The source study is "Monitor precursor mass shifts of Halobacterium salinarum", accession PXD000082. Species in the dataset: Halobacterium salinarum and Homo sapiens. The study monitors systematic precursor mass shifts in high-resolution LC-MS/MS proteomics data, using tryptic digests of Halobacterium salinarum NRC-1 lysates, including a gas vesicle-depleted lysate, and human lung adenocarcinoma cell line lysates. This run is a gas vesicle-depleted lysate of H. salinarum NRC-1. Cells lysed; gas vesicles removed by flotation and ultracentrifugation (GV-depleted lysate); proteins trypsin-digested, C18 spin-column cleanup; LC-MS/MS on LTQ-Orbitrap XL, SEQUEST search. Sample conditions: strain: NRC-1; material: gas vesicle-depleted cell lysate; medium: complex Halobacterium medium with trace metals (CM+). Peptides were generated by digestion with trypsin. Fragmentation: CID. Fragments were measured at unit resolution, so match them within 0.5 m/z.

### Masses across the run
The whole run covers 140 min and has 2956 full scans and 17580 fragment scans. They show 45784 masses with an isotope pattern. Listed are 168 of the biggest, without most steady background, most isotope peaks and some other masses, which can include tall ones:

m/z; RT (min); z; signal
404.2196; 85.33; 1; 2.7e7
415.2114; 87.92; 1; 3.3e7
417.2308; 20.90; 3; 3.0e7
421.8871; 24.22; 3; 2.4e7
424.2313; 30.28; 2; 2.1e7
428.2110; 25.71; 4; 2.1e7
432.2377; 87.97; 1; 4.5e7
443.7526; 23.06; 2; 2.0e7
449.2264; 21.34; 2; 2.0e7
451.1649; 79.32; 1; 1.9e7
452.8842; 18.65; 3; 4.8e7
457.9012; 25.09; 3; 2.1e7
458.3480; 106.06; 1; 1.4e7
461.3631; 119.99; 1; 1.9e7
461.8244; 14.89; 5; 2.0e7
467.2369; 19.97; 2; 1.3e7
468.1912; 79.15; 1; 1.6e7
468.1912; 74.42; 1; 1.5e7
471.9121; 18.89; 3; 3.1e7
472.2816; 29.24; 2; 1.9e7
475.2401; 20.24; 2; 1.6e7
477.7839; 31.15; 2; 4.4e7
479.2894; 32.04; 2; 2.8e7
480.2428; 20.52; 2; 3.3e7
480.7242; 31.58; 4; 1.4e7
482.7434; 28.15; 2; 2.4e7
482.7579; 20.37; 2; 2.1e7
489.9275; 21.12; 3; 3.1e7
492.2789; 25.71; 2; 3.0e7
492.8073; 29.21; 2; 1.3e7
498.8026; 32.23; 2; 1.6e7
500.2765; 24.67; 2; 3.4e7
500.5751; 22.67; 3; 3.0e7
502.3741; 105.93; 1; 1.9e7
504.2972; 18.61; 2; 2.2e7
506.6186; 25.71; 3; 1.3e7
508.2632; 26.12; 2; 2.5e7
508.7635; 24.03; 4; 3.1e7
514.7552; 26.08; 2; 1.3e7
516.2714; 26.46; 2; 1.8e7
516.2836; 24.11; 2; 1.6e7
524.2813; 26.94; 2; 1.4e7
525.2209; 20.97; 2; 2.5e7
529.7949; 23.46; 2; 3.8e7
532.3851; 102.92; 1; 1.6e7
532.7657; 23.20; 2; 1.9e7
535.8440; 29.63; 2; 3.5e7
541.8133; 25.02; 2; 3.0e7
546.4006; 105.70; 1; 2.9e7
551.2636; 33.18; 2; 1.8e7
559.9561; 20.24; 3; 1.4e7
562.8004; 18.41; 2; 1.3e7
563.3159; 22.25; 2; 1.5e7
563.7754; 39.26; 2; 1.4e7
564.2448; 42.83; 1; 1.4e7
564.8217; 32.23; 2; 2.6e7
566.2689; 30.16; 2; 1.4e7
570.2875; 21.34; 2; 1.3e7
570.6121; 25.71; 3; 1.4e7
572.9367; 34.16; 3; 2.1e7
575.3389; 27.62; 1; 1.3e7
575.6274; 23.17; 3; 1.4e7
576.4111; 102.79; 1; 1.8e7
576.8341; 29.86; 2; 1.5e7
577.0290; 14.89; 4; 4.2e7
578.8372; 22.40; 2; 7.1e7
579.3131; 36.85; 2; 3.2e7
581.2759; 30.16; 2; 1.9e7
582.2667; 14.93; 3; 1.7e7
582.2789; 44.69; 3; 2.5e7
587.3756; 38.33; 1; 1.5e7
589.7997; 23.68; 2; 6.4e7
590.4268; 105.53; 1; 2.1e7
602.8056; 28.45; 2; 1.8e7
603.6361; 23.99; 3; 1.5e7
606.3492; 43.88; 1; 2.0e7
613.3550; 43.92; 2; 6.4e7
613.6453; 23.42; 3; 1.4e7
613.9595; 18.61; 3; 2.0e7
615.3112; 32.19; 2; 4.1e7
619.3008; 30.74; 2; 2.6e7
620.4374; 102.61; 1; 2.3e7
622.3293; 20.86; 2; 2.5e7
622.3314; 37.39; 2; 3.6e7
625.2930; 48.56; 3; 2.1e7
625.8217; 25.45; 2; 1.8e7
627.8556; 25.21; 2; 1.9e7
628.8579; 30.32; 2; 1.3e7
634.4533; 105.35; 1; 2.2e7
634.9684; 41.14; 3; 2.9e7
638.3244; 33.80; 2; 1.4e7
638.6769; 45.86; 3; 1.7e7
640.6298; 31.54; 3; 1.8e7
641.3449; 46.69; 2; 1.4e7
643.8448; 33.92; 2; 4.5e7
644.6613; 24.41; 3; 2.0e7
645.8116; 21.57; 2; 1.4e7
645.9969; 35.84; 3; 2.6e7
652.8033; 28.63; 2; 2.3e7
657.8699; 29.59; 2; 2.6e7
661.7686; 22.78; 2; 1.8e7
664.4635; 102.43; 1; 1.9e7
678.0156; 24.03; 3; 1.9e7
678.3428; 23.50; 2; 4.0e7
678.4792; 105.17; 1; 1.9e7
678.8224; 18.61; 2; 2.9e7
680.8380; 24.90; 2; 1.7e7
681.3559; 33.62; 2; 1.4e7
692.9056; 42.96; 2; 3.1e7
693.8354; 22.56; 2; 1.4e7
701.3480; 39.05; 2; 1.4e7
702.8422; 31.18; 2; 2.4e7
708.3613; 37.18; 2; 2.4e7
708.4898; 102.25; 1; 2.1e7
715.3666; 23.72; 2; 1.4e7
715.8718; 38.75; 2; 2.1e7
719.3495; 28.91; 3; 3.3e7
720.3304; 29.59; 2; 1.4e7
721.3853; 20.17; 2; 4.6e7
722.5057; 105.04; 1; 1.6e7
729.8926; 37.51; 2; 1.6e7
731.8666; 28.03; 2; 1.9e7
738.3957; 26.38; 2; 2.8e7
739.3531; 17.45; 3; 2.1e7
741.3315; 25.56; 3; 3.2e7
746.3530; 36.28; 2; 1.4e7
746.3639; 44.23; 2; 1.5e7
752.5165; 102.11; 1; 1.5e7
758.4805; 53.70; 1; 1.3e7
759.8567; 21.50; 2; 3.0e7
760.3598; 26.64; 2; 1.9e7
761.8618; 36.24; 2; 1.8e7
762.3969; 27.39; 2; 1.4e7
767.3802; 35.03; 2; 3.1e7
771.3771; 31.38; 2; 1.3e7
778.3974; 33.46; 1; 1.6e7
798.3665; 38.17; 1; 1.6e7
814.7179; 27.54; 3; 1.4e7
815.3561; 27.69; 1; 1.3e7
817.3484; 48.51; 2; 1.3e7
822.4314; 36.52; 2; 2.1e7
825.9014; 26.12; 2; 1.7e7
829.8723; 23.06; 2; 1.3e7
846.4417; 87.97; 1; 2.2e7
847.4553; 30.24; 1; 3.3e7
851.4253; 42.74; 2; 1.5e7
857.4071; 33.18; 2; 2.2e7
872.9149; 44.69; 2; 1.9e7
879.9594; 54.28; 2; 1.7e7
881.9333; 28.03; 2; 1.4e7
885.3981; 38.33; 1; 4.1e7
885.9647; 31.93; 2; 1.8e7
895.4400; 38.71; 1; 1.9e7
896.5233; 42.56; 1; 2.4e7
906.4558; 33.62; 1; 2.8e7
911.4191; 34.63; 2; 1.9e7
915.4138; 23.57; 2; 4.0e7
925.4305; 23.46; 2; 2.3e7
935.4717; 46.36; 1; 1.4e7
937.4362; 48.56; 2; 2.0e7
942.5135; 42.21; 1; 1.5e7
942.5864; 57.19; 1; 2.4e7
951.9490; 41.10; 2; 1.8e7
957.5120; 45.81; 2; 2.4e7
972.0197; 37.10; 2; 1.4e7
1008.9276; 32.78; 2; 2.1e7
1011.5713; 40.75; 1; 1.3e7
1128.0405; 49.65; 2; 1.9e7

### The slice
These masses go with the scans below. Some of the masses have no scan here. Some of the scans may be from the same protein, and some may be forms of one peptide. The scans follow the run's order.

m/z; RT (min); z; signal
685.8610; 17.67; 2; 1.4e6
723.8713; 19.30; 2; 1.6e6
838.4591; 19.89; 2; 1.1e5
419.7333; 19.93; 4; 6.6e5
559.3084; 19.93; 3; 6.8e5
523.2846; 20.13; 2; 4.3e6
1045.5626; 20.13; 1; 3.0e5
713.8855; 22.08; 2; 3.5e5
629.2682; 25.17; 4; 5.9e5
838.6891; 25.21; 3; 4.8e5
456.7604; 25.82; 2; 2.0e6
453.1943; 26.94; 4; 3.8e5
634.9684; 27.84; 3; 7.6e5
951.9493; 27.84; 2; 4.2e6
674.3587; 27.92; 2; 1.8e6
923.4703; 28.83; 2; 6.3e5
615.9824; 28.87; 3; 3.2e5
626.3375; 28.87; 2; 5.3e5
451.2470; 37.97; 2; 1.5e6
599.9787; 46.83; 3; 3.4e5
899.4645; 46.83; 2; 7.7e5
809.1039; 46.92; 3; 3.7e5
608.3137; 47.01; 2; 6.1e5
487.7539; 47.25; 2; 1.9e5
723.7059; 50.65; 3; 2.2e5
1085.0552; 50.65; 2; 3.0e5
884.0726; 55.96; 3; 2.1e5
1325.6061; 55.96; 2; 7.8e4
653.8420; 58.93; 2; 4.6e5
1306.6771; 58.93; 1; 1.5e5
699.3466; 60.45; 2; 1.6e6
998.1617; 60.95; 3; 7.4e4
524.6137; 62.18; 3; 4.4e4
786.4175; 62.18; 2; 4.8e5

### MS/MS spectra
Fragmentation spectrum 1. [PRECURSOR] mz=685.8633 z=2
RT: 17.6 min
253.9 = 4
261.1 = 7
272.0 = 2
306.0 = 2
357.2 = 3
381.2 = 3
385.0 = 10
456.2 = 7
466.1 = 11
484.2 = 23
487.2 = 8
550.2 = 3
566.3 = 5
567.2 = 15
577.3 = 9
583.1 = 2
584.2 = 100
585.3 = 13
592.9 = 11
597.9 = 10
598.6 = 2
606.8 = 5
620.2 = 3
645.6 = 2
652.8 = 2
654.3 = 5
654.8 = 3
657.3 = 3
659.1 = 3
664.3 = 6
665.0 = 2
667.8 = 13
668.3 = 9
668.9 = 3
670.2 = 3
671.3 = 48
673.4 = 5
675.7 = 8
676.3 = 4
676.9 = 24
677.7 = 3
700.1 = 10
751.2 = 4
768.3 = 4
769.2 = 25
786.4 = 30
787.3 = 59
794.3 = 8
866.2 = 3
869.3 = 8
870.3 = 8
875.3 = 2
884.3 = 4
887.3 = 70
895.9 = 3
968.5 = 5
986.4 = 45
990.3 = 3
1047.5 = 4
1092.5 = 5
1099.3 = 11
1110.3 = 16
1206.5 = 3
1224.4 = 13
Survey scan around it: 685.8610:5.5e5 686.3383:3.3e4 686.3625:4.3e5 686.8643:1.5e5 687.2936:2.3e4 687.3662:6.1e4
Putative peptide: GTIIVTDSPPENK
Est. probability: 0.99
From: Blue (type 1) copper domain-containing protein (VNG_0573C, Q9HRS0)
Labelled peaks: 253.9 [b3-H2O+]; 261.1 [y2+]; 272.0 [b3+]; 357.2 [a4+]; 385.0 [b4+]; 456.2 [a5+]; 466.1 [b5-H2O+]; 484.2 [b5+]; 487.2 [y4+]; 550.2 [y10++]; 567.2 [b6-H2O+ or y5-NH3+]; 584.2 [y5+]; 597.9 [y11-H2O++]; 606.8 [y11++]; 654.3 [y6-NH3+]; 657.3 [y12++]; 671.3 [y6+]; 676.9 [precursor-H2O++]; 700.1 [b7+]; 768.3 [y7-H2O+]; 769.2 [b8-H2O+ or y7-NH3+]; 786.4 [y7+]; 787.3 [b8+]; 866.2 [b9-H2O+]; 869.3 [y8-H2O+]; 884.3 [b9+]; 887.3 [y8+]; 986.4 [y9+]; 1092.5 [b11-H2O+]; 1099.3 [y10+]; 1110.3 [b11+]; 1206.5 [b12-H2O+]; 1224.4 [b12+]

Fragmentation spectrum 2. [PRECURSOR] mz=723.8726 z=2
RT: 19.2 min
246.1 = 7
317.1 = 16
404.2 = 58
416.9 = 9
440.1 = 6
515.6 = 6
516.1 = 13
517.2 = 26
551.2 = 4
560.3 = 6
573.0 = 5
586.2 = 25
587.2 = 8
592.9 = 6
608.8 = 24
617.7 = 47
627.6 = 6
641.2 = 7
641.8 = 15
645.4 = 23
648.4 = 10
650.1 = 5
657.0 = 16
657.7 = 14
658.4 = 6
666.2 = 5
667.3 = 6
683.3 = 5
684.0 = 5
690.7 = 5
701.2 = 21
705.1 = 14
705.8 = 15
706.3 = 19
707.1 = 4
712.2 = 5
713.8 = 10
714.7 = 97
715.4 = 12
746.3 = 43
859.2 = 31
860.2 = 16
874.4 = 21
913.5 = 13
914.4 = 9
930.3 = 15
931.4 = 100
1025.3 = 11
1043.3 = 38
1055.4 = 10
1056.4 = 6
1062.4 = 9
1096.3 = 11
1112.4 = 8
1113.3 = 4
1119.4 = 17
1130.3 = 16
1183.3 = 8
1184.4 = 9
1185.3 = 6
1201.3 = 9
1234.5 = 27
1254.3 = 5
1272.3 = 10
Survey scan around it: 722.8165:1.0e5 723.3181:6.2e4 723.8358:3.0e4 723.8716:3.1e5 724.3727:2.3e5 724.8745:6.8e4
Putative peptide: IVDGMGQTQISAAR
Est. probability: 0.99
From: Alkaline phosphatase (aph, Q9HHP0)
Labelled peaks: 246.1 [y2+]; 317.1 [y3+]; 404.2 [y4+]; 516.1 [b5+]; 517.2 [y5+]; 551.2 [y11-H2O++]; 560.3 [y11++]; 573.0 [b6+]; 608.8 [y12-H2O++]; 617.7 [y12++]; 645.4 [y6+]; 658.4 [y13-H2O++]; 667.3 [y13++]; 683.3 [b7-H2O+]; 701.2 [b7+]; 714.7 [precursor-H2O++]; 746.3 [y7+]; 874.4 [y8+]; 930.3 [b9+]; 931.4 [y9+]; 1043.3 [b10+]; 1062.4 [y10+]; 1112.4 [b11-H2O+]; 1119.4 [y11+]; 1130.3 [b11+]; 1184.4 [b12-NH3+]; 1185.3 [b12-NH3+ iso1]; 1234.5 [y12+]

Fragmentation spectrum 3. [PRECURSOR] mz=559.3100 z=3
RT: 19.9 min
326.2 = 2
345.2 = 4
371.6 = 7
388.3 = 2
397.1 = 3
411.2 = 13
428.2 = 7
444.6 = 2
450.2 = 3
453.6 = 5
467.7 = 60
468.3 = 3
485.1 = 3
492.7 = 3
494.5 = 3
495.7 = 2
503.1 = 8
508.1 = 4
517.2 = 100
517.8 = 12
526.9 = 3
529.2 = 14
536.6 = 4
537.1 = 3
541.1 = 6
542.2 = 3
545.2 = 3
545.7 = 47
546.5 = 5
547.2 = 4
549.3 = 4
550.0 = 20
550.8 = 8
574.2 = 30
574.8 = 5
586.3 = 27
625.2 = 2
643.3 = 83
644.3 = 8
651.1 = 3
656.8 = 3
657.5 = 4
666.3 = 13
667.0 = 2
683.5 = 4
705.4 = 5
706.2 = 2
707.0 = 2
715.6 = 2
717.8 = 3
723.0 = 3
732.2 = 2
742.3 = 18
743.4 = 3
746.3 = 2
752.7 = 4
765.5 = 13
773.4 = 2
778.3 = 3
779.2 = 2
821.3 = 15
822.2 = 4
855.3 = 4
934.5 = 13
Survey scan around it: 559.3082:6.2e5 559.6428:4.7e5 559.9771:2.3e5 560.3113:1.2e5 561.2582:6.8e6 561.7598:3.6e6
Putative peptide: RHEIDGILVGGPSPTK
Est. probability: 0.99
From: Peptide chain release factor subunit 1 (prf1, Q9HNF0)
Labelled peaks: 345.2 [y3+]; 371.6 [y8++]; 411.2 [b7++]; 428.2 [y9++]; 467.7 [b8++]; 517.2 [b9++]; 529.2 [y5+]; 545.7 [b10++]; 574.2 [b11++]; 586.3 [y6+]; 625.2 [y7-H2O+]; 643.3 [y7+]; 644.3 [y7+ iso1]; 666.3 [b13++]; 742.3 [y8+]; 743.4 [y8+ iso1]; 765.5 [b15++]; 821.3 [b7+]; 822.2 [b7+ iso1]; 934.5 [b8+]

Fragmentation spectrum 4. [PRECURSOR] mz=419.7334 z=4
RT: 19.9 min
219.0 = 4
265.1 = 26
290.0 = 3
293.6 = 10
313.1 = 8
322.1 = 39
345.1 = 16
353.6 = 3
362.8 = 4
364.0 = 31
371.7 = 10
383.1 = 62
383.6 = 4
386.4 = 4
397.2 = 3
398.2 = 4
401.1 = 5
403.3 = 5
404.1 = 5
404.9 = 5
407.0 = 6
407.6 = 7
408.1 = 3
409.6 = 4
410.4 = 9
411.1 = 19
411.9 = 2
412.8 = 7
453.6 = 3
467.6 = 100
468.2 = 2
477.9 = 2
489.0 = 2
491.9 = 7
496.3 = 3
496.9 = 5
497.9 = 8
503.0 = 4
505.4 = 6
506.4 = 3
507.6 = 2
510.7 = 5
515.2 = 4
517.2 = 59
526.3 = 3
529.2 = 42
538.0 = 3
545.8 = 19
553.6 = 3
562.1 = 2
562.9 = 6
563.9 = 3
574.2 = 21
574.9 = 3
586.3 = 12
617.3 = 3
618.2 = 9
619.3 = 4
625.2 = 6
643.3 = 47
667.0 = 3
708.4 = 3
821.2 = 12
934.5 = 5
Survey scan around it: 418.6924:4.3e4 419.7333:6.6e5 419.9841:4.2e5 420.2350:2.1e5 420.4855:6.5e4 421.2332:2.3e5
The same neutral mass as scan 3, in a different charge state and at about the same time. The peaks in common include that scan's b9++, b10++, b11++, y3+, y5+, y6+, y7+ and y8++.
Putative peptide: RHEIDGILVGGPSPTK
Est. probability: 0.99
From: Peptide chain release factor subunit 1 (prf1, Q9HNF0)
Labelled peaks: 265.1 [y5++]; 293.6 [y6++]; 322.1 [y7++]; 345.1 [y3+]; 371.7 [y8++]; 411.1 [b7++]; 467.6 [b8++]; 517.2 [b9++]; 529.2 [y5+]; 545.8 [b10++]; 574.2 [b11++]; 586.3 [y6+]; 625.2 [y7-H2O+]; 643.3 [y7+]; 708.4 [b6+]; 821.2 [b7+]; 934.5 [b8+]

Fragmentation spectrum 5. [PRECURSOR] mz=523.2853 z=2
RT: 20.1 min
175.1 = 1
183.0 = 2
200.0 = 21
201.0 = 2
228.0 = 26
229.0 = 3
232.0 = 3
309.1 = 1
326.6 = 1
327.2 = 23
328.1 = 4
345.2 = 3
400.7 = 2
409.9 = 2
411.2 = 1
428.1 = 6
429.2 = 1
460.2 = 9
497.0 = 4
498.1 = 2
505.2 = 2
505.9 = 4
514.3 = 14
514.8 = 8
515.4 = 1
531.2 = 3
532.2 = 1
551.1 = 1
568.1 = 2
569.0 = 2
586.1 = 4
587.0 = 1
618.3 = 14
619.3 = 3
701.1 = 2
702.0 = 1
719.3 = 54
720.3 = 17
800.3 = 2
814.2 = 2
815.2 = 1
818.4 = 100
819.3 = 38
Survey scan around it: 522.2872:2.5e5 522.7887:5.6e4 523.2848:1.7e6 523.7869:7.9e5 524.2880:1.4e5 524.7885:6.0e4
Putative peptide: NIVTSADLGR
Est. probability: 0.99
From: TATA-box-binding protein E (tbpE, Q9HN56)
Labelled peaks: 175.1 [y1+]; 200.0 [a2+]; 228.0 [b2+]; 232.0 [y2+]; 327.2 [b3+ or y3-H2O+]; 345.2 [y3+]; 428.1 [b4+]; 429.2 [b4+ iso1]; 460.2 [y4+]; 514.3 [precursor-H2O++]; 531.2 [y5+]; 532.2 [y5+ iso1]; 586.1 [b6+]; 587.0 [b6+ iso1]; 618.3 [y6+]; 619.3 [y6+ iso1]; 719.3 [y7+]; 720.3 [y7+ iso1]; 818.4 [y8+]; 819.3 [y8+ iso1]

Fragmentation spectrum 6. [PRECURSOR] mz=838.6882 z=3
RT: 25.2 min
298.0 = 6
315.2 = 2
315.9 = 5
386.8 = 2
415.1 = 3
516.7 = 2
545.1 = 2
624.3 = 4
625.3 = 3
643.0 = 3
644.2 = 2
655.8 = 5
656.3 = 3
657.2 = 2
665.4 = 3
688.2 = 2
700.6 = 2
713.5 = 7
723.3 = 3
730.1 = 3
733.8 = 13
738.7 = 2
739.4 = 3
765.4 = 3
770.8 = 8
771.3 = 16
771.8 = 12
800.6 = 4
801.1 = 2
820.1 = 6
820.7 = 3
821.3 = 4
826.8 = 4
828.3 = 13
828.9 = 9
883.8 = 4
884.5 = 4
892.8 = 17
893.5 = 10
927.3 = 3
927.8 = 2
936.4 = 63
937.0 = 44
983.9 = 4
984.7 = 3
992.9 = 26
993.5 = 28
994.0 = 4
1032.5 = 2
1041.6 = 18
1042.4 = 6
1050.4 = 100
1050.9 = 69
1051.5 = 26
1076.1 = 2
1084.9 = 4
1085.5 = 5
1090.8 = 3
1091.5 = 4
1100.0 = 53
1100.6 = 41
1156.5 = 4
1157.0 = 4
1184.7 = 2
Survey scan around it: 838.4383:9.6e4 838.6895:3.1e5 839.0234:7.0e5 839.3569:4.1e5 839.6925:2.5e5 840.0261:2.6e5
Putative peptide: DSLVDLSEDDDYDRHDYDQAK
Est. probability: 0.99
From: Oxoglutarate--ferredoxin oxidoreductase betasubunit (porB, Q9HRZ6)
Labelled peaks: 415.1 [b4+]; 624.3 [y5+]; 655.8 [y10++]; 713.5 [y11++]; 733.8 [y18+++]; 739.4 [y6+]; 770.8 [y12++]; 828.3 [y13++]; 892.8 [y14++]; 936.4 [y15++]; 992.9 [y16++]; 1032.5 [y8+]; 1041.6 [y17-H2O++]; 1050.4 [y17++]; 1084.9 [b18++]; 1100.0 [y18++]; 1156.5 [y19++]; 1184.7 [b20++]

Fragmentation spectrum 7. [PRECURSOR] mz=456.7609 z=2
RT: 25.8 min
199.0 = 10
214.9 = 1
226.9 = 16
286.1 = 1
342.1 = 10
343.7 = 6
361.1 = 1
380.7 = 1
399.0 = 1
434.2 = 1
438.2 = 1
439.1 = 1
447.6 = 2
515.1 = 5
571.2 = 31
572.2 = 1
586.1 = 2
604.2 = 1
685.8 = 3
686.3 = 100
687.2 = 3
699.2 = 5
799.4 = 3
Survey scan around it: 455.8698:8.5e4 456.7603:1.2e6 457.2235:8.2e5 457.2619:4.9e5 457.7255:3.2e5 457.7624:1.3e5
Putative peptide: IIDPLADR
Est. probability: 0.99
From: Aspartokinase (lysC, A0A510N914)
Labelled peaks: 199.0 [a2+]; 226.9 [b2+]; 342.1 [b3+]; 343.7 [y6++]; 361.1 [y3+]; 447.6 [precursor-H2O++]; 571.2 [y5+]; 572.2 [y5+ iso1]; 686.3 [y6+]; 687.2 [y6+ iso1]; 799.4 [y7+]

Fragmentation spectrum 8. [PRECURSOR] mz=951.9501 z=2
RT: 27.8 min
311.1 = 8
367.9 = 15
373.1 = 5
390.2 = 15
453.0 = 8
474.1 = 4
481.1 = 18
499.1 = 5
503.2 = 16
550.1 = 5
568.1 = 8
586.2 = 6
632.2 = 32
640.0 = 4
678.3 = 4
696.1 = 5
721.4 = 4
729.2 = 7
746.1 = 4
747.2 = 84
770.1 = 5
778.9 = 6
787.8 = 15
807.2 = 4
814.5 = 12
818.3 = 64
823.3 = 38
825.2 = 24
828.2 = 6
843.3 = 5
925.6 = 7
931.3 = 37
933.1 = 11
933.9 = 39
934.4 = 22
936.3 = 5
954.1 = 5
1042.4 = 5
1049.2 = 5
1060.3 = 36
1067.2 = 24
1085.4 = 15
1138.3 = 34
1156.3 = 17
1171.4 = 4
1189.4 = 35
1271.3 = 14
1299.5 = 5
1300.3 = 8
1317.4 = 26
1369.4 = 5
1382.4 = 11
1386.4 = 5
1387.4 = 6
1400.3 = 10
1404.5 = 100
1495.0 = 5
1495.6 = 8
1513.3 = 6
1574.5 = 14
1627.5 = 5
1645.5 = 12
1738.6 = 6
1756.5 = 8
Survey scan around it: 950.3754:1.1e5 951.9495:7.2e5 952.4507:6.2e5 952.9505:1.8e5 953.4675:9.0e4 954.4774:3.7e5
Putative peptide: EQAGLSQEELADELNEK
Est. probability: 0.99
From: Cro/C1 family transcription regulator (VNG_1029C, Q9HQS3)
Labelled peaks: 311.1 [b3-H2O+]; 367.9 [b4-H2O+]; 373.1 [y3-NH3+]; 390.2 [y3+]; 481.1 [b5-H2O+]; 499.1 [b5+]; 503.2 [y4+]; 568.1 [b6-H2O+]; 632.2 [y5+]; 696.1 [b7-H2O+]; 729.2 [y6-H2O+]; 747.2 [y6+]; 787.8 [y14++]; 814.5 [y15-H2O++]; 818.3 [y7+]; 823.3 [y15++]; 825.2 [b8-H2O+]; 843.3 [b8+]; 931.3 [y8+]; 954.1 [b9-H2O+]; 1042.4 [y9-H2O+]; 1060.3 [y9+]; 1067.2 [b10-H2O+]; 1085.4 [b10+]; 1138.3 [b11-H2O+]; 1156.3 [b11+]; 1171.4 [y10-H2O+]; 1189.4 [y10+]; 1271.3 [b12+]; 1299.5 [y11-H2O+]; 1300.3 [y11-NH3+]; 1317.4 [y11+]; 1382.4 [b13-H2O+]; 1386.4 [y12-H2O+]; 1387.4 [y12-NH3+]; 1400.3 [b13+]; 1404.5 [y12+]; 1495.6 [b14-H2O+]; 1574.5 [y14+]; 1645.5 [y15+]; 1738.6 [b16-H2O+]

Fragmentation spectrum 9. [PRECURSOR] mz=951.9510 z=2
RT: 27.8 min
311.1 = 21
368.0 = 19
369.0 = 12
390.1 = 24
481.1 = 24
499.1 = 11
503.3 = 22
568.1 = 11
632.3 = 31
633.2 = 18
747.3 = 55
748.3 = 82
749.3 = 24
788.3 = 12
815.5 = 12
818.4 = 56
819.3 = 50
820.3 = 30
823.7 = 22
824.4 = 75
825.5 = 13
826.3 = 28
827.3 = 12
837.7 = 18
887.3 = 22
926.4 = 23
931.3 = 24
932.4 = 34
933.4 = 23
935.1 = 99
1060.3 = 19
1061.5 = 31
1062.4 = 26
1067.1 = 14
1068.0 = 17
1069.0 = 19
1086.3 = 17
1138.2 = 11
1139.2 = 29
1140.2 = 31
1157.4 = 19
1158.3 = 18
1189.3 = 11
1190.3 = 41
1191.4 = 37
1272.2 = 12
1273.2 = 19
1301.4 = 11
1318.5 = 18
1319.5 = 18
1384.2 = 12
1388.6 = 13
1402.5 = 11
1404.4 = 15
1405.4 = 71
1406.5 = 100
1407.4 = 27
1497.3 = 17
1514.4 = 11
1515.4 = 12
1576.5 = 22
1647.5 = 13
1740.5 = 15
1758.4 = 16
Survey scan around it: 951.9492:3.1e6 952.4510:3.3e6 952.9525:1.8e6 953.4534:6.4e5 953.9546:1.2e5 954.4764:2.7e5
Same precursor as scan 8 and at about the same time. Shared peaks include scan 8's b5+, y3+, y4+, y5+, y6+, y7+ and y8+.
Putative peptide: EQAGLSQEELADELNEK
Est. probability: 0.99
From: Cro/C1 family transcription regulator (VNG_1029C, Q9HQS3)
Labelled peaks: 311.1 [b3-H2O+]; 390.1 [y3+]; 499.1 [b5+]; 503.3 [y4+]; 568.1 [b6-H2O+]; 632.3 [y5+]; 747.3 [y6+]; 788.3 [y14++]; 818.4 [y7+]; 826.3 [b8-NH3+]; 827.3 [b8-NH3+ iso1]; 887.3 [y16++]; 931.3 [y8+]

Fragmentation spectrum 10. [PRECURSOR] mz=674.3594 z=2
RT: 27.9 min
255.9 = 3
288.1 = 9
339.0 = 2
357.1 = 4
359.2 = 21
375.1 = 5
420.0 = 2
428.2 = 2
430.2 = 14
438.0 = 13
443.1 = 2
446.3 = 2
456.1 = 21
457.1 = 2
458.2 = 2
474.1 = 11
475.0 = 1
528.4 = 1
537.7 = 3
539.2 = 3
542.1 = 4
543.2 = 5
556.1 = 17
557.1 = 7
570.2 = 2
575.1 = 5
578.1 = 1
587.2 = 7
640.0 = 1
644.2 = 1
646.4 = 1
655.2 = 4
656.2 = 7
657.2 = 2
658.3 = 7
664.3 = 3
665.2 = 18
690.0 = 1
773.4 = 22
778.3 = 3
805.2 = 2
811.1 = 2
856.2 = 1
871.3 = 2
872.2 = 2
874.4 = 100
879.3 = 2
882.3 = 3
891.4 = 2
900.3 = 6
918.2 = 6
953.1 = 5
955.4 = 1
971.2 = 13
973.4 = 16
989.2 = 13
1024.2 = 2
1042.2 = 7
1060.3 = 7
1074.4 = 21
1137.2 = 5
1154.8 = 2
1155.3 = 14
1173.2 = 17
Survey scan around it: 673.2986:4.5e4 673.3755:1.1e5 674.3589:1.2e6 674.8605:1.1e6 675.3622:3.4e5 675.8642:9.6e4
Putative peptide: SSVTVTDDIAAIR
Est. probability: 0.99
From: Aspartokinase (lysC, A0A510N914)
Labelled peaks: 255.9 [b3-H2O+]; 288.1 [y2+]; 357.1 [b4-H2O+]; 359.2 [y3+]; 375.1 [b4+]; 430.2 [y4+]; 438.0 [y8++]; 456.1 [b5-H2O+]; 457.1 [b5-H2O+ iso1]; 474.1 [b5+]; 475.0 [b5+ iso1]; 537.7 [y10++]; 543.2 [y5+]; 575.1 [b6+]; 587.2 [y11++]; 658.3 [y6+]; 665.2 [precursor-H2O++]; 773.4 [y7+]; 874.4 [y8+]; 900.3 [b9-H2O+]; 918.2 [b9+]; 971.2 [b10-H2O+]; 973.4 [y9+]; 989.2 [b10+]; 1060.3 [b11+]; 1074.4 [y10+]; 1173.2 [b12+ or y11+]

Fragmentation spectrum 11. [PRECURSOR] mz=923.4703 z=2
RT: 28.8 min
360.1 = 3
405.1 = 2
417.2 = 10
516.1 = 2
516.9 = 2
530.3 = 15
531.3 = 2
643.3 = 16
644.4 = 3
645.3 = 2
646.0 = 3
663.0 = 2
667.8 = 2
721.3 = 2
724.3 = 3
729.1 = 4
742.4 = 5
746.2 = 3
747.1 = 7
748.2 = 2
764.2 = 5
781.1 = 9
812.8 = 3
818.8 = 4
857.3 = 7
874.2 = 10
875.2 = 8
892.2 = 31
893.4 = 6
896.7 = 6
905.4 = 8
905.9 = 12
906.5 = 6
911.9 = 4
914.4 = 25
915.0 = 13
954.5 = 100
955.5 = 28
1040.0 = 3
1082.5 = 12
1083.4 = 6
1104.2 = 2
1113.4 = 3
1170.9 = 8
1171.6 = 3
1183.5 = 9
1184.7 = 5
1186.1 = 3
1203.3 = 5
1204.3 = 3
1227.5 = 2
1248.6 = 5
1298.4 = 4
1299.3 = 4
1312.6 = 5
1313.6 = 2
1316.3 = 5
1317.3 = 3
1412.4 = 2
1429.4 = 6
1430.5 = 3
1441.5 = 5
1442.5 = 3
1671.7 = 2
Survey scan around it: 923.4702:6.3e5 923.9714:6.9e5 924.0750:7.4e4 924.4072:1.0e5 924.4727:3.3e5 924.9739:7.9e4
Putative peptide: QYIEETQPDVILGGQR
Est. probability: 0.99
From: Alkaline phosphatase (aph, Q9HHP0)
Labelled peaks: 360.1 [y3+]; 405.1 [b3+]; 417.2 [y4+]; 516.1 [b4-H2O+]; 530.3 [y5+]; 531.3 [y5+ iso1]; 643.3 [y6+]; 644.4 [y6+ iso1]; 646.0 [b5-NH3+]; 663.0 [b5+]; 721.3 [y13++]; 724.3 [y7-H2O+]; 742.4 [y7+]; 746.2 [b6-H2O+]; 747.1 [b6-NH3+]; 748.2 [b6-NH3+ iso1]; 764.2 [b6+]; 857.3 [y8+]; 874.2 [b7-H2O+]; 892.2 [b7+]; 893.4 [b7+ iso1]; 914.4 [precursor-H2O++]; 954.5 [y9+]; 955.5 [y9+ iso1]; 1082.5 [y10+]; 1083.4 [y10+ iso1]; 1183.5 [y11+]; 1184.7 [y11+ iso1]; 1203.3 [b10+]; 1204.3 [b10+ iso1]; 1298.4 [b11-H2O+]; 1312.6 [y12+]; 1313.6 [y12+ iso1]; 1441.5 [y13+]; 1442.5 [y13+ iso1]; 1671.7 [b15+]

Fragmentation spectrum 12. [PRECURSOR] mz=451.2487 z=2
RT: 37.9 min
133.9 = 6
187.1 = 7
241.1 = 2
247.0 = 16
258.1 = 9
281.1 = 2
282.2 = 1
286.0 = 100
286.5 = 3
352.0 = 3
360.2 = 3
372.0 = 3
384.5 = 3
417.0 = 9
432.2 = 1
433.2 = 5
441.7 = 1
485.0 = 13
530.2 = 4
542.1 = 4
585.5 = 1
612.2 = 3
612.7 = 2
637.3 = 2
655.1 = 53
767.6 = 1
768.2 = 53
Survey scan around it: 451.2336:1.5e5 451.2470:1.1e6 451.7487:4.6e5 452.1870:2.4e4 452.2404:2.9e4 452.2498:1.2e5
Putative peptide: LEELGLLD
Est. probability: 0.99
From: TATA-box-binding protein E (tbpE, Q9HN56)
Labelled peaks: 133.9 [y1+]; 247.0 [y2+]; 360.2 [y3+]; 372.0 [b3+]; 417.0 [y4+]; 485.0 [b4+]; 530.2 [y5+]; 542.1 [b5+]; 655.1 [b6+]; 768.2 [b7+]

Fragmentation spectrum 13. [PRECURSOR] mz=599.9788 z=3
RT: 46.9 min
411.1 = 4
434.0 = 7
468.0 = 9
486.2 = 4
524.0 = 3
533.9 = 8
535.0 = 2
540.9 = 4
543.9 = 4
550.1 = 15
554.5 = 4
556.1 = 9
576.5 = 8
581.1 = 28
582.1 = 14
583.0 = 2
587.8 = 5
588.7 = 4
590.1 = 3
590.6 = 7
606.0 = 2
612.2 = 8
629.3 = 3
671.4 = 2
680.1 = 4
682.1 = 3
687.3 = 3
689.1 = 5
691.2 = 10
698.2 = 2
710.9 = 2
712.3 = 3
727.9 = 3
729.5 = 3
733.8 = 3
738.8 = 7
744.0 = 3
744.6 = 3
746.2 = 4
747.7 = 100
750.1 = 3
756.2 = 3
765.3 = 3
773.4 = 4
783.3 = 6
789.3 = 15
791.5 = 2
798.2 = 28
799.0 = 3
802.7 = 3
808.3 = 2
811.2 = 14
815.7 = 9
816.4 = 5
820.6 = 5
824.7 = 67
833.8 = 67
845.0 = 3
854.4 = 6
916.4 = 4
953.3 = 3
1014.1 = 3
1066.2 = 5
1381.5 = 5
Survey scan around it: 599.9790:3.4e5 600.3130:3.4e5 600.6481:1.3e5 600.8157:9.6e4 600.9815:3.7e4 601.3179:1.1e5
Putative peptide: SADELESIVAAHTGITAL
Est. probability: 0.99
From: Alkaline phosphatase (aph, Q9HHP0)
Labelled peaks: 468.0 [y10-H2O++]; 533.9 [y11++]; 612.2 [b12++]; 691.2 [b14++]; 712.3 [y7+]; 747.7 [b15++]; 783.3 [y8+]; 789.3 [b16-H2O++]; 798.2 [b16++]; 824.7 [b17-H2O++]; 833.8 [b17++]; 854.4 [y9+]; 953.3 [y10+]; 1381.5 [b14+]

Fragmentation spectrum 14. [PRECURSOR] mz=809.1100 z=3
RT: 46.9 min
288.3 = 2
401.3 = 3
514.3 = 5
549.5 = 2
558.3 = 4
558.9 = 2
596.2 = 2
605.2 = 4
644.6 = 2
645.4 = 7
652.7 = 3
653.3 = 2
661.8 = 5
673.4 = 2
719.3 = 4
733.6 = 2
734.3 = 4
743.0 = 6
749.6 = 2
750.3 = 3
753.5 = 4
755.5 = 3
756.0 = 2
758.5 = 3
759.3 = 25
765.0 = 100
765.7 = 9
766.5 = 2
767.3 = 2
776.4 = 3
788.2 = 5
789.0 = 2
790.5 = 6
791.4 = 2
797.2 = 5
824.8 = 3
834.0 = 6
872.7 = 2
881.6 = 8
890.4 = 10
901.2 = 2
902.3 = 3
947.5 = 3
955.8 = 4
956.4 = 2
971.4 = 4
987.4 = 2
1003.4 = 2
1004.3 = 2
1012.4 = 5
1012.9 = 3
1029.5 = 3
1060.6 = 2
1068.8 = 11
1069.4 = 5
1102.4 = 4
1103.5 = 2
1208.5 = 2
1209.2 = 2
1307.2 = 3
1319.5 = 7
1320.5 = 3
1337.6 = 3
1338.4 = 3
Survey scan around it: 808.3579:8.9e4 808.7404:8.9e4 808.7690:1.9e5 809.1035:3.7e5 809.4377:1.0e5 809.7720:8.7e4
Putative peptide: not identified

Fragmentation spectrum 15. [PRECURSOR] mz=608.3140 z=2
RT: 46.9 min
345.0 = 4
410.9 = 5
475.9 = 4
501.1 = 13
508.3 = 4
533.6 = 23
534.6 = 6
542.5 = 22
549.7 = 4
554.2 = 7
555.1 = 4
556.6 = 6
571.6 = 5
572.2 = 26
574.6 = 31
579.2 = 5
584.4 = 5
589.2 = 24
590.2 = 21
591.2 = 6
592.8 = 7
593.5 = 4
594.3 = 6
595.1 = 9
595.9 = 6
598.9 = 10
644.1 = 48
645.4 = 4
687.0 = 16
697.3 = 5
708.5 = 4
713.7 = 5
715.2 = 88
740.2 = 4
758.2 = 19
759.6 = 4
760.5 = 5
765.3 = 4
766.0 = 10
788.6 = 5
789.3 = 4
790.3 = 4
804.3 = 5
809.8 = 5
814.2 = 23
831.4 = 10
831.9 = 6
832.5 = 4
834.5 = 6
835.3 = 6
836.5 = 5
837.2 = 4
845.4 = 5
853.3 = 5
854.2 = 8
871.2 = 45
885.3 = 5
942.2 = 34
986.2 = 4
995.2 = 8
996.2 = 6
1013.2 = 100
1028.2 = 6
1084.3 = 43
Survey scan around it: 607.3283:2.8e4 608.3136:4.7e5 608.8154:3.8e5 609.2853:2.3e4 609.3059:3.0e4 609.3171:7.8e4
Putative peptide: DNTAVADALAAAL
Est. probability: 0.99
From: Alkaline phosphatase (aph, Q9HHP0)
Labelled peaks: 345.0 [y4+]; 501.1 [b5+]; 572.2 [b6+]; 598.9 [precursor-H2O++]; 644.1 [y7+]; 687.0 [b7+]; 697.3 [y8-H2O+]; 715.2 [y8+]; 758.2 [b8+]; 814.2 [y9+]; 854.2 [b9-NH3+]; 871.2 [b9+]; 885.3 [y10+]; 942.2 [b10+]; 995.2 [b11-H2O+]; 1013.2 [b11+]; 1084.3 [b12+]

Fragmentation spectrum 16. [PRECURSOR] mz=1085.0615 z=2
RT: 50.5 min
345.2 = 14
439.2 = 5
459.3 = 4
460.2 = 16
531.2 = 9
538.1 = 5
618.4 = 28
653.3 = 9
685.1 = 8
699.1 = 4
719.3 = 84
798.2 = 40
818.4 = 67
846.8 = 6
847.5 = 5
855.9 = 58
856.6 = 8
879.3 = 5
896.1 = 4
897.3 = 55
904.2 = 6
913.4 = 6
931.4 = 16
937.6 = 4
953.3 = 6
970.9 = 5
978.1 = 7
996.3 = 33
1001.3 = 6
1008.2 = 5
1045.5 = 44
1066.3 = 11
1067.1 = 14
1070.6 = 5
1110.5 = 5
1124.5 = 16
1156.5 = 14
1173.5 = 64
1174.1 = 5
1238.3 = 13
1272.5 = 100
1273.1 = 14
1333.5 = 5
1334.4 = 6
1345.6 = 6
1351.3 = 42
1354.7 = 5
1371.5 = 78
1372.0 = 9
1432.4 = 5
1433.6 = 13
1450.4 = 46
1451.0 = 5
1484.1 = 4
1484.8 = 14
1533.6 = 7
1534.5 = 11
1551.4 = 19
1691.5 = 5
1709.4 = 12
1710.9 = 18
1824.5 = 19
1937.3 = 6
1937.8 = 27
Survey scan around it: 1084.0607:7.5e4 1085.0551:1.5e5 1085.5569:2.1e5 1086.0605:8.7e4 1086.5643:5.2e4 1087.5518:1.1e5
Against scan 5, the neutral mass is about 1123.55 Da heavier. Shared peaks include scan 5's y3+, y4+, y5+, y6+, y7+ and y8+. Shifted by that mass: that scan's b2+ to 1351.3 (b12+ here), b4+ to 1551.4 (b14+ here).
Putative peptide: VEDDPEIVVQNIVTSADLGR
Est. probability: 0.90
From: TATA-box-binding protein E (tbpE, Q9HN56)
Labelled peaks: 345.2 [y3+]; 459.3 [b4+]; 460.2 [y4+]; 531.2 [y5+]; 538.1 [b5-H2O+]; 618.4 [y6+]; 685.1 [b6+]; 719.3 [y7+]; 798.2 [b7+]; 818.4 [y8+]; 846.8 [y16-H2O++]; 855.9 [y16++]; 879.3 [b8-H2O+]; 897.3 [b8+]; 931.4 [y9+]; 970.9 [y18++]; 996.3 [b9+]; 1045.5 [y10+]; 1124.5 [b10+]; 1156.5 [y11-NH3+]; 1173.5 [y11+]; 1238.3 [b11+]; 1272.5 [y12+]; 1333.5 [b12-H2O+]; 1334.4 [b12-NH3+]; 1351.3 [b12+]; 1354.7 [y13-NH3+]; 1371.5 [y13+]; 1433.6 [b13-NH3+]; 1484.8 [y14+]; 1533.6 [b14-H2O+]; 1534.5 [b14-NH3+]; 1551.4 [b14+]; 1710.9 [y16+]; 1937.8 [b18+]

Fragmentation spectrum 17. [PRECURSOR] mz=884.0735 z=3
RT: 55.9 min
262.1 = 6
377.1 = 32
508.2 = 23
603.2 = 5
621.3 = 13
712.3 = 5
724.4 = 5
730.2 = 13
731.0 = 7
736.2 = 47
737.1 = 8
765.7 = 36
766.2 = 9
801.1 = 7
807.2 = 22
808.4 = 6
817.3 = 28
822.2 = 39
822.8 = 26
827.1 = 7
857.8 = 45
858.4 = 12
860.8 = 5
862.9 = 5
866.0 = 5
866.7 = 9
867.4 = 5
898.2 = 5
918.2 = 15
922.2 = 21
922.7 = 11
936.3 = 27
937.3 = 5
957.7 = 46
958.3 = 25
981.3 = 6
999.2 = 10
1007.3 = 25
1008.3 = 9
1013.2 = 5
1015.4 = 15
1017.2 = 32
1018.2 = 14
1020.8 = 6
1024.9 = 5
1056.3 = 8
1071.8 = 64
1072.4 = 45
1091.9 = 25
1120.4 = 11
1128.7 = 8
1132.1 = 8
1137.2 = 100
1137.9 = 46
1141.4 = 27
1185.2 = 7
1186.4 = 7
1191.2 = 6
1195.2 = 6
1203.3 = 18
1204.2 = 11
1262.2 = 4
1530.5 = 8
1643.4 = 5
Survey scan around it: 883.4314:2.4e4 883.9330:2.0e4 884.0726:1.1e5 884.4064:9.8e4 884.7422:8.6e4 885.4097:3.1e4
Putative peptide: TDESGLSDLVDAGQAALAEADLMDDK
Est. probability: 0.99
From: Peptide chain release factor subunit 1 (prf1, Q9HNF0)
Labelled peaks: 262.1 [y2+]; 377.1 [y3+]; 508.2 [y4+]; 621.3 [y5+]; 724.4 [y14++]; 730.2 [b15++]; 736.2 [y6+]; 737.1 [y6+ iso1]; 765.7 [b16++]; 807.2 [y7+]; 808.4 [y7+ iso1]; 817.3 [y16++]; 822.2 [b17++]; 857.8 [b18++]; 866.7 [y17++]; 918.2 [b9+ or y8-H2O+]; 922.2 [b19++]; 936.3 [y8+]; 937.3 [y8+ iso1]; 957.7 [b20++]; 981.3 [y19++]; 999.2 [b10-H2O+]; 1007.3 [y9+]; 1008.3 [y9+ iso1]; 1015.4 [b21++ or y20-H2O++]; 1017.2 [b10+]; 1018.2 [b10+ iso1]; 1024.9 [y20++]; 1071.8 [b22++]; 1120.4 [y10+]; 1128.7 [b23-H2O++]; 1137.2 [b23++]; 1191.2 [y11+]; 1195.2 [b24++]; 1203.3 [b12+]; 1204.2 [b12+ iso1]; 1530.5 [b16+]

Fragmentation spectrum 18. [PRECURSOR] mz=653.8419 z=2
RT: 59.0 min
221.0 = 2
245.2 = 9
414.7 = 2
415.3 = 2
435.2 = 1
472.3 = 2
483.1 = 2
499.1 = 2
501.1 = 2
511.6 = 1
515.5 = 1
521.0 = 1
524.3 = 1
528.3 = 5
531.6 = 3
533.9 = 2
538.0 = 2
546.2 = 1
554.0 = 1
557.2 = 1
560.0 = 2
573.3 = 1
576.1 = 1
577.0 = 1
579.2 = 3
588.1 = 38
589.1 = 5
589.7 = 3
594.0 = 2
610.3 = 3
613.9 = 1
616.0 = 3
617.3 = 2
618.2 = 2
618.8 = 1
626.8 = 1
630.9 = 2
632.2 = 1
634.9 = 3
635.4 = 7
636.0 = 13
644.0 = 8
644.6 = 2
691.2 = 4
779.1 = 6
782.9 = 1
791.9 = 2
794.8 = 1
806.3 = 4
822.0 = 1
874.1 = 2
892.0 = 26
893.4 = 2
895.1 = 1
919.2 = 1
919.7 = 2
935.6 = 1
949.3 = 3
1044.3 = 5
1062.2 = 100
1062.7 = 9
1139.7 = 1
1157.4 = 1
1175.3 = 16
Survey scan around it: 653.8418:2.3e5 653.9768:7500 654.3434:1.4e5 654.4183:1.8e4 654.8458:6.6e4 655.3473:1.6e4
Putative peptide: EELEDYLGILL
Est. probability: 0.99
From: Cro/C1 family transcription regulator (VNG_1029C, Q9HQS3)
Labelled peaks: 245.2 [y2+]; 528.3 [y5+]; 588.1 [a5+]; 616.0 [b5+]; 691.2 [y6+]; 779.1 [b6+]; 806.3 [y7+]; 892.0 [b7+]; 949.3 [b8+]; 1044.3 [b9-H2O+]; 1062.2 [b9+]; 1175.3 [b10+]

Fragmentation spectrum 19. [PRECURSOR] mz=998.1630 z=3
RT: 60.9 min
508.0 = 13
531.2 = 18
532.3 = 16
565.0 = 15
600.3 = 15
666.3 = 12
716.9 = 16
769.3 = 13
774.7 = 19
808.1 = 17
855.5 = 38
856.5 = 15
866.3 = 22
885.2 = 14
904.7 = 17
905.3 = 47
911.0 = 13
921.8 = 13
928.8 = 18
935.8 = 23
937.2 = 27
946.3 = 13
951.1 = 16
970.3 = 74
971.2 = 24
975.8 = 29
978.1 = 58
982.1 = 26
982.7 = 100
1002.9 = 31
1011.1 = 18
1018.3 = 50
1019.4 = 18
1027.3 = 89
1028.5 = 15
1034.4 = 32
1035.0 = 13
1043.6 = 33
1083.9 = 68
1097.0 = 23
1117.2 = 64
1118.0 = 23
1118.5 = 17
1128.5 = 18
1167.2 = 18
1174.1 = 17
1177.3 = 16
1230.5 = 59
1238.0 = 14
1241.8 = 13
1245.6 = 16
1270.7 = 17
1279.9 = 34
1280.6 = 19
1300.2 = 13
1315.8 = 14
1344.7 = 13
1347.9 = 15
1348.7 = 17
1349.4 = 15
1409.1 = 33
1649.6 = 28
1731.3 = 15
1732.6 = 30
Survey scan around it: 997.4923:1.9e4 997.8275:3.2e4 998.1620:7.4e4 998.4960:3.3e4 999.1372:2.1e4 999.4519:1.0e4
Putative peptide: YLDADEVVIVTDVEGIMTGDPQVVEGAR at M+2
Est. probability: 0.90
From: Aspartokinase (lysC, A0A510N914)
Labelled peaks: 531.2 [y5+]; 855.5 [y8+]; 856.5 [y8+ iso1]; 866.3 [b16++]; 905.3 [b8+]; 937.2 [y18++]; 970.3 [y9+]; 971.2 [y9+ iso1]; 982.7 [b18++]; 1011.1 [b19++]; 1018.3 [b9+]; 1019.4 [b9+ iso1]; 1027.3 [y10+]; 1028.5 [y10+ iso1]; 1043.6 [y20++]; 1117.2 [b21++]; 1128.5 [y11+]; 1230.5 [b23++]; 1279.9 [b24++]; 1300.2 [y25++]; 1344.7 [b25++]; 1348.7 [y26-H2O++]; 1409.1 [b27++]

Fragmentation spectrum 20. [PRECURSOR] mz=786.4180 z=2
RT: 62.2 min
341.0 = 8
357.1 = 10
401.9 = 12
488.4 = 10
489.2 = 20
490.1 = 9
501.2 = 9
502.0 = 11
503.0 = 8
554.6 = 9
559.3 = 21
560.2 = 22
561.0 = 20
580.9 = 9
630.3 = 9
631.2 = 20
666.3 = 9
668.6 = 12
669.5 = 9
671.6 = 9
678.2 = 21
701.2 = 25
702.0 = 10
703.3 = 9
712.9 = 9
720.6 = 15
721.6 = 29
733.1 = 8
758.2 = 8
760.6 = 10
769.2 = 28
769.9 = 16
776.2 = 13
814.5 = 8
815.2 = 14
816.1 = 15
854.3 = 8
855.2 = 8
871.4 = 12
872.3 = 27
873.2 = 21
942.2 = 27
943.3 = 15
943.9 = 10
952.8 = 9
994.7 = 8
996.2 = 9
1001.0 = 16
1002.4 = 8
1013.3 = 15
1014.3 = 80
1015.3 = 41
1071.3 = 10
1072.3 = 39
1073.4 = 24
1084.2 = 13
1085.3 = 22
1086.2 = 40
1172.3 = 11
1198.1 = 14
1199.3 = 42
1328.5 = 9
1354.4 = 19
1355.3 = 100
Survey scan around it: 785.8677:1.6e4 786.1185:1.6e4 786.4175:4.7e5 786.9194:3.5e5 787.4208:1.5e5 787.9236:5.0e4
Relative to scan 15, the neutral mass is about 356.21 Da heavier. Recurring here: that scan's b5+, b8+, b10+, b11+ and b12+. Moved by the same mass: that scan's y4+ to 701.2 (y8+ here), y8+ to 1071.3 (y12+ here).
Putative peptide: DNTAVADALAAALGVSL
Est. probability: 0.90
From: Alkaline phosphatase (aph, Q9HHP0)
Labelled peaks: 401.9 [b4+]; 488.4 [y5+]; 501.2 [b5+]; 559.3 [y6+]; 630.3 [y7+]; 701.2 [y8+]; 702.0 [y8+ iso1]; 758.2 [b8+]; 814.5 [y9+]; 854.3 [b9-NH3+]; 942.2 [b10+]; 943.3 [b10+ iso1]; 996.2 [b11-NH3+]; 1013.3 [b11+]; 1071.3 [y12+]; 1084.2 [b12+]

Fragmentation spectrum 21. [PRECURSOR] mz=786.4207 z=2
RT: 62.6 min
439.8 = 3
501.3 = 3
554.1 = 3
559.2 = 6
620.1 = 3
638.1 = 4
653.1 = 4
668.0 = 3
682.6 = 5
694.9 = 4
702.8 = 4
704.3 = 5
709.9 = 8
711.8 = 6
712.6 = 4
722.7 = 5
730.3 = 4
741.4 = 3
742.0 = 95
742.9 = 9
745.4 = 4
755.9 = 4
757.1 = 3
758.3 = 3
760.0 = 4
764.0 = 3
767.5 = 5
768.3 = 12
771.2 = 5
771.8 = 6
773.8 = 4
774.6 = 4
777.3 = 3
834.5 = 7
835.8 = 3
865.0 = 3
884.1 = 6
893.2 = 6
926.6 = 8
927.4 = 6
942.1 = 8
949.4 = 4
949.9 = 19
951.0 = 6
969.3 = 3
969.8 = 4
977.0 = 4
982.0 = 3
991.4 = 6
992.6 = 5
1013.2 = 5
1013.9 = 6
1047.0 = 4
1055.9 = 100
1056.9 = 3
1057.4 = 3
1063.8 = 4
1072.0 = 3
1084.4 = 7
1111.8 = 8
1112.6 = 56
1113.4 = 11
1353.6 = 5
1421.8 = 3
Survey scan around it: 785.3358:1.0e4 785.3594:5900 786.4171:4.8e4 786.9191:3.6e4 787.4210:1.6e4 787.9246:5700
Putative peptide: none found

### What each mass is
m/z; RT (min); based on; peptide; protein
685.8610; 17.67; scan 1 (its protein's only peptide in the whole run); GTIIVTDSPPENK; Blue (type 1) copper domain-containing protein (Q9HRS0) (rests on one peptide)
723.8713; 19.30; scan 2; IVDGMGQTQISAAR; aph
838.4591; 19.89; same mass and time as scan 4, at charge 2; RHEIDGILVGGPSPTK; prf1
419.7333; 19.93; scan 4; RHEIDGILVGGPSPTK; prf1
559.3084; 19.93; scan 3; RHEIDGILVGGPSPTK; prf1
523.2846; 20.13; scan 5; NIVTSADLGR; tbpE
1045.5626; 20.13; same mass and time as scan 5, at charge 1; NIVTSADLGR; tbpE
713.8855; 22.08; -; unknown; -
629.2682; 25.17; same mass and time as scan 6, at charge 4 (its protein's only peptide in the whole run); DSLVDLSEDDDYDRHDYDQAK; porB (rests on one peptide)
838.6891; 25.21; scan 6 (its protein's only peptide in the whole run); DSLVDLSEDDDYDRHDYDQAK; porB (rests on one peptide)
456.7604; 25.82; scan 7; IIDPLADR; lysC
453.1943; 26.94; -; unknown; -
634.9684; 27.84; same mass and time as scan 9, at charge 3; EQAGLSQEELADELNEK; Cro/C1 family transcription regulator (Q9HQS3)
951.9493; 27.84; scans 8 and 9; EQAGLSQEELADELNEK; Cro/C1 family transcription regulator (Q9HQS3)
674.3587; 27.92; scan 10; SSVTVTDDIAAIR; lysC
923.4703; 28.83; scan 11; QYIEETQPDVILGGQR; aph
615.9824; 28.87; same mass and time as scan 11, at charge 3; QYIEETQPDVILGGQR; aph
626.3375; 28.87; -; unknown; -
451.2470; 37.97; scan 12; LEELGLLD; tbpE
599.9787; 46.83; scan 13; SADELESIVAAHTGITAL; aph
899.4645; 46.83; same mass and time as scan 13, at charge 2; SADELESIVAAHTGITAL; aph
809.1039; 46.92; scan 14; unknown; -
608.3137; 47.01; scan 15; DNTAVADALAAAL; aph
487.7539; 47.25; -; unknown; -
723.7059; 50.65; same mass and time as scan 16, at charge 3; VEDDPEIVVQNIVTSADLGR; tbpE
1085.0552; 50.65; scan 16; VEDDPEIVVQNIVTSADLGR; tbpE
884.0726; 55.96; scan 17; TDESGLSDLVDAGQAALAEADLMDDK; prf1
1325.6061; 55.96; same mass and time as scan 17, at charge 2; TDESGLSDLVDAGQAALAEADLMDDK; prf1
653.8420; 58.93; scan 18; EELEDYLGILL; Cro/C1 family transcription regulator (Q9HQS3)
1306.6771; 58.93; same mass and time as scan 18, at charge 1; EELEDYLGILL; Cro/C1 family transcription regulator (Q9HQS3)
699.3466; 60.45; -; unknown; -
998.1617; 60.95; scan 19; YLDADEVVIVTDVEGIMTGDPQVVEGAR at M+2; lysC
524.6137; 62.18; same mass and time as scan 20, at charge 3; DNTAVADALAAALGVSL; aph
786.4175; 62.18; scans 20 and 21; DNTAVADALAAALGVSL; aph

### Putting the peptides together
- Scans 2, 11, 13, 15 and 20: 5 peptides of Alkaline phosphatase (aph, Q9HHP0). These scans cover residues 54-67, 192-207, 386-403 and 457-473 of its 473 residues.
- Scans 3, 4 and 17: 2 peptides of Peptide chain release factor subunit 1 (prf1, Q9HNF0). These scans cover residues 219-234 and 260-285 of its 416 residues.
- Scans 5, 12 and 16: 3 peptides of TATA-box-binding protein E (tbpE, Q9HN56). These scans cover residues 93-112 and 179-186 of its 186 residues.
- Scans 7, 10 and 19: 3 peptides of Aspartokinase (lysC, A0A510N914). These scans cover residues 161-188, 323-335 and 351-358 of its 394 residues.
- Scans 8, 9 and 18: 2 peptides of Cro/C1 family transcription regulator (VNG_1029C, Q9HQS3). These scans cover residues 98-114 and 134-144 of its 179 residues.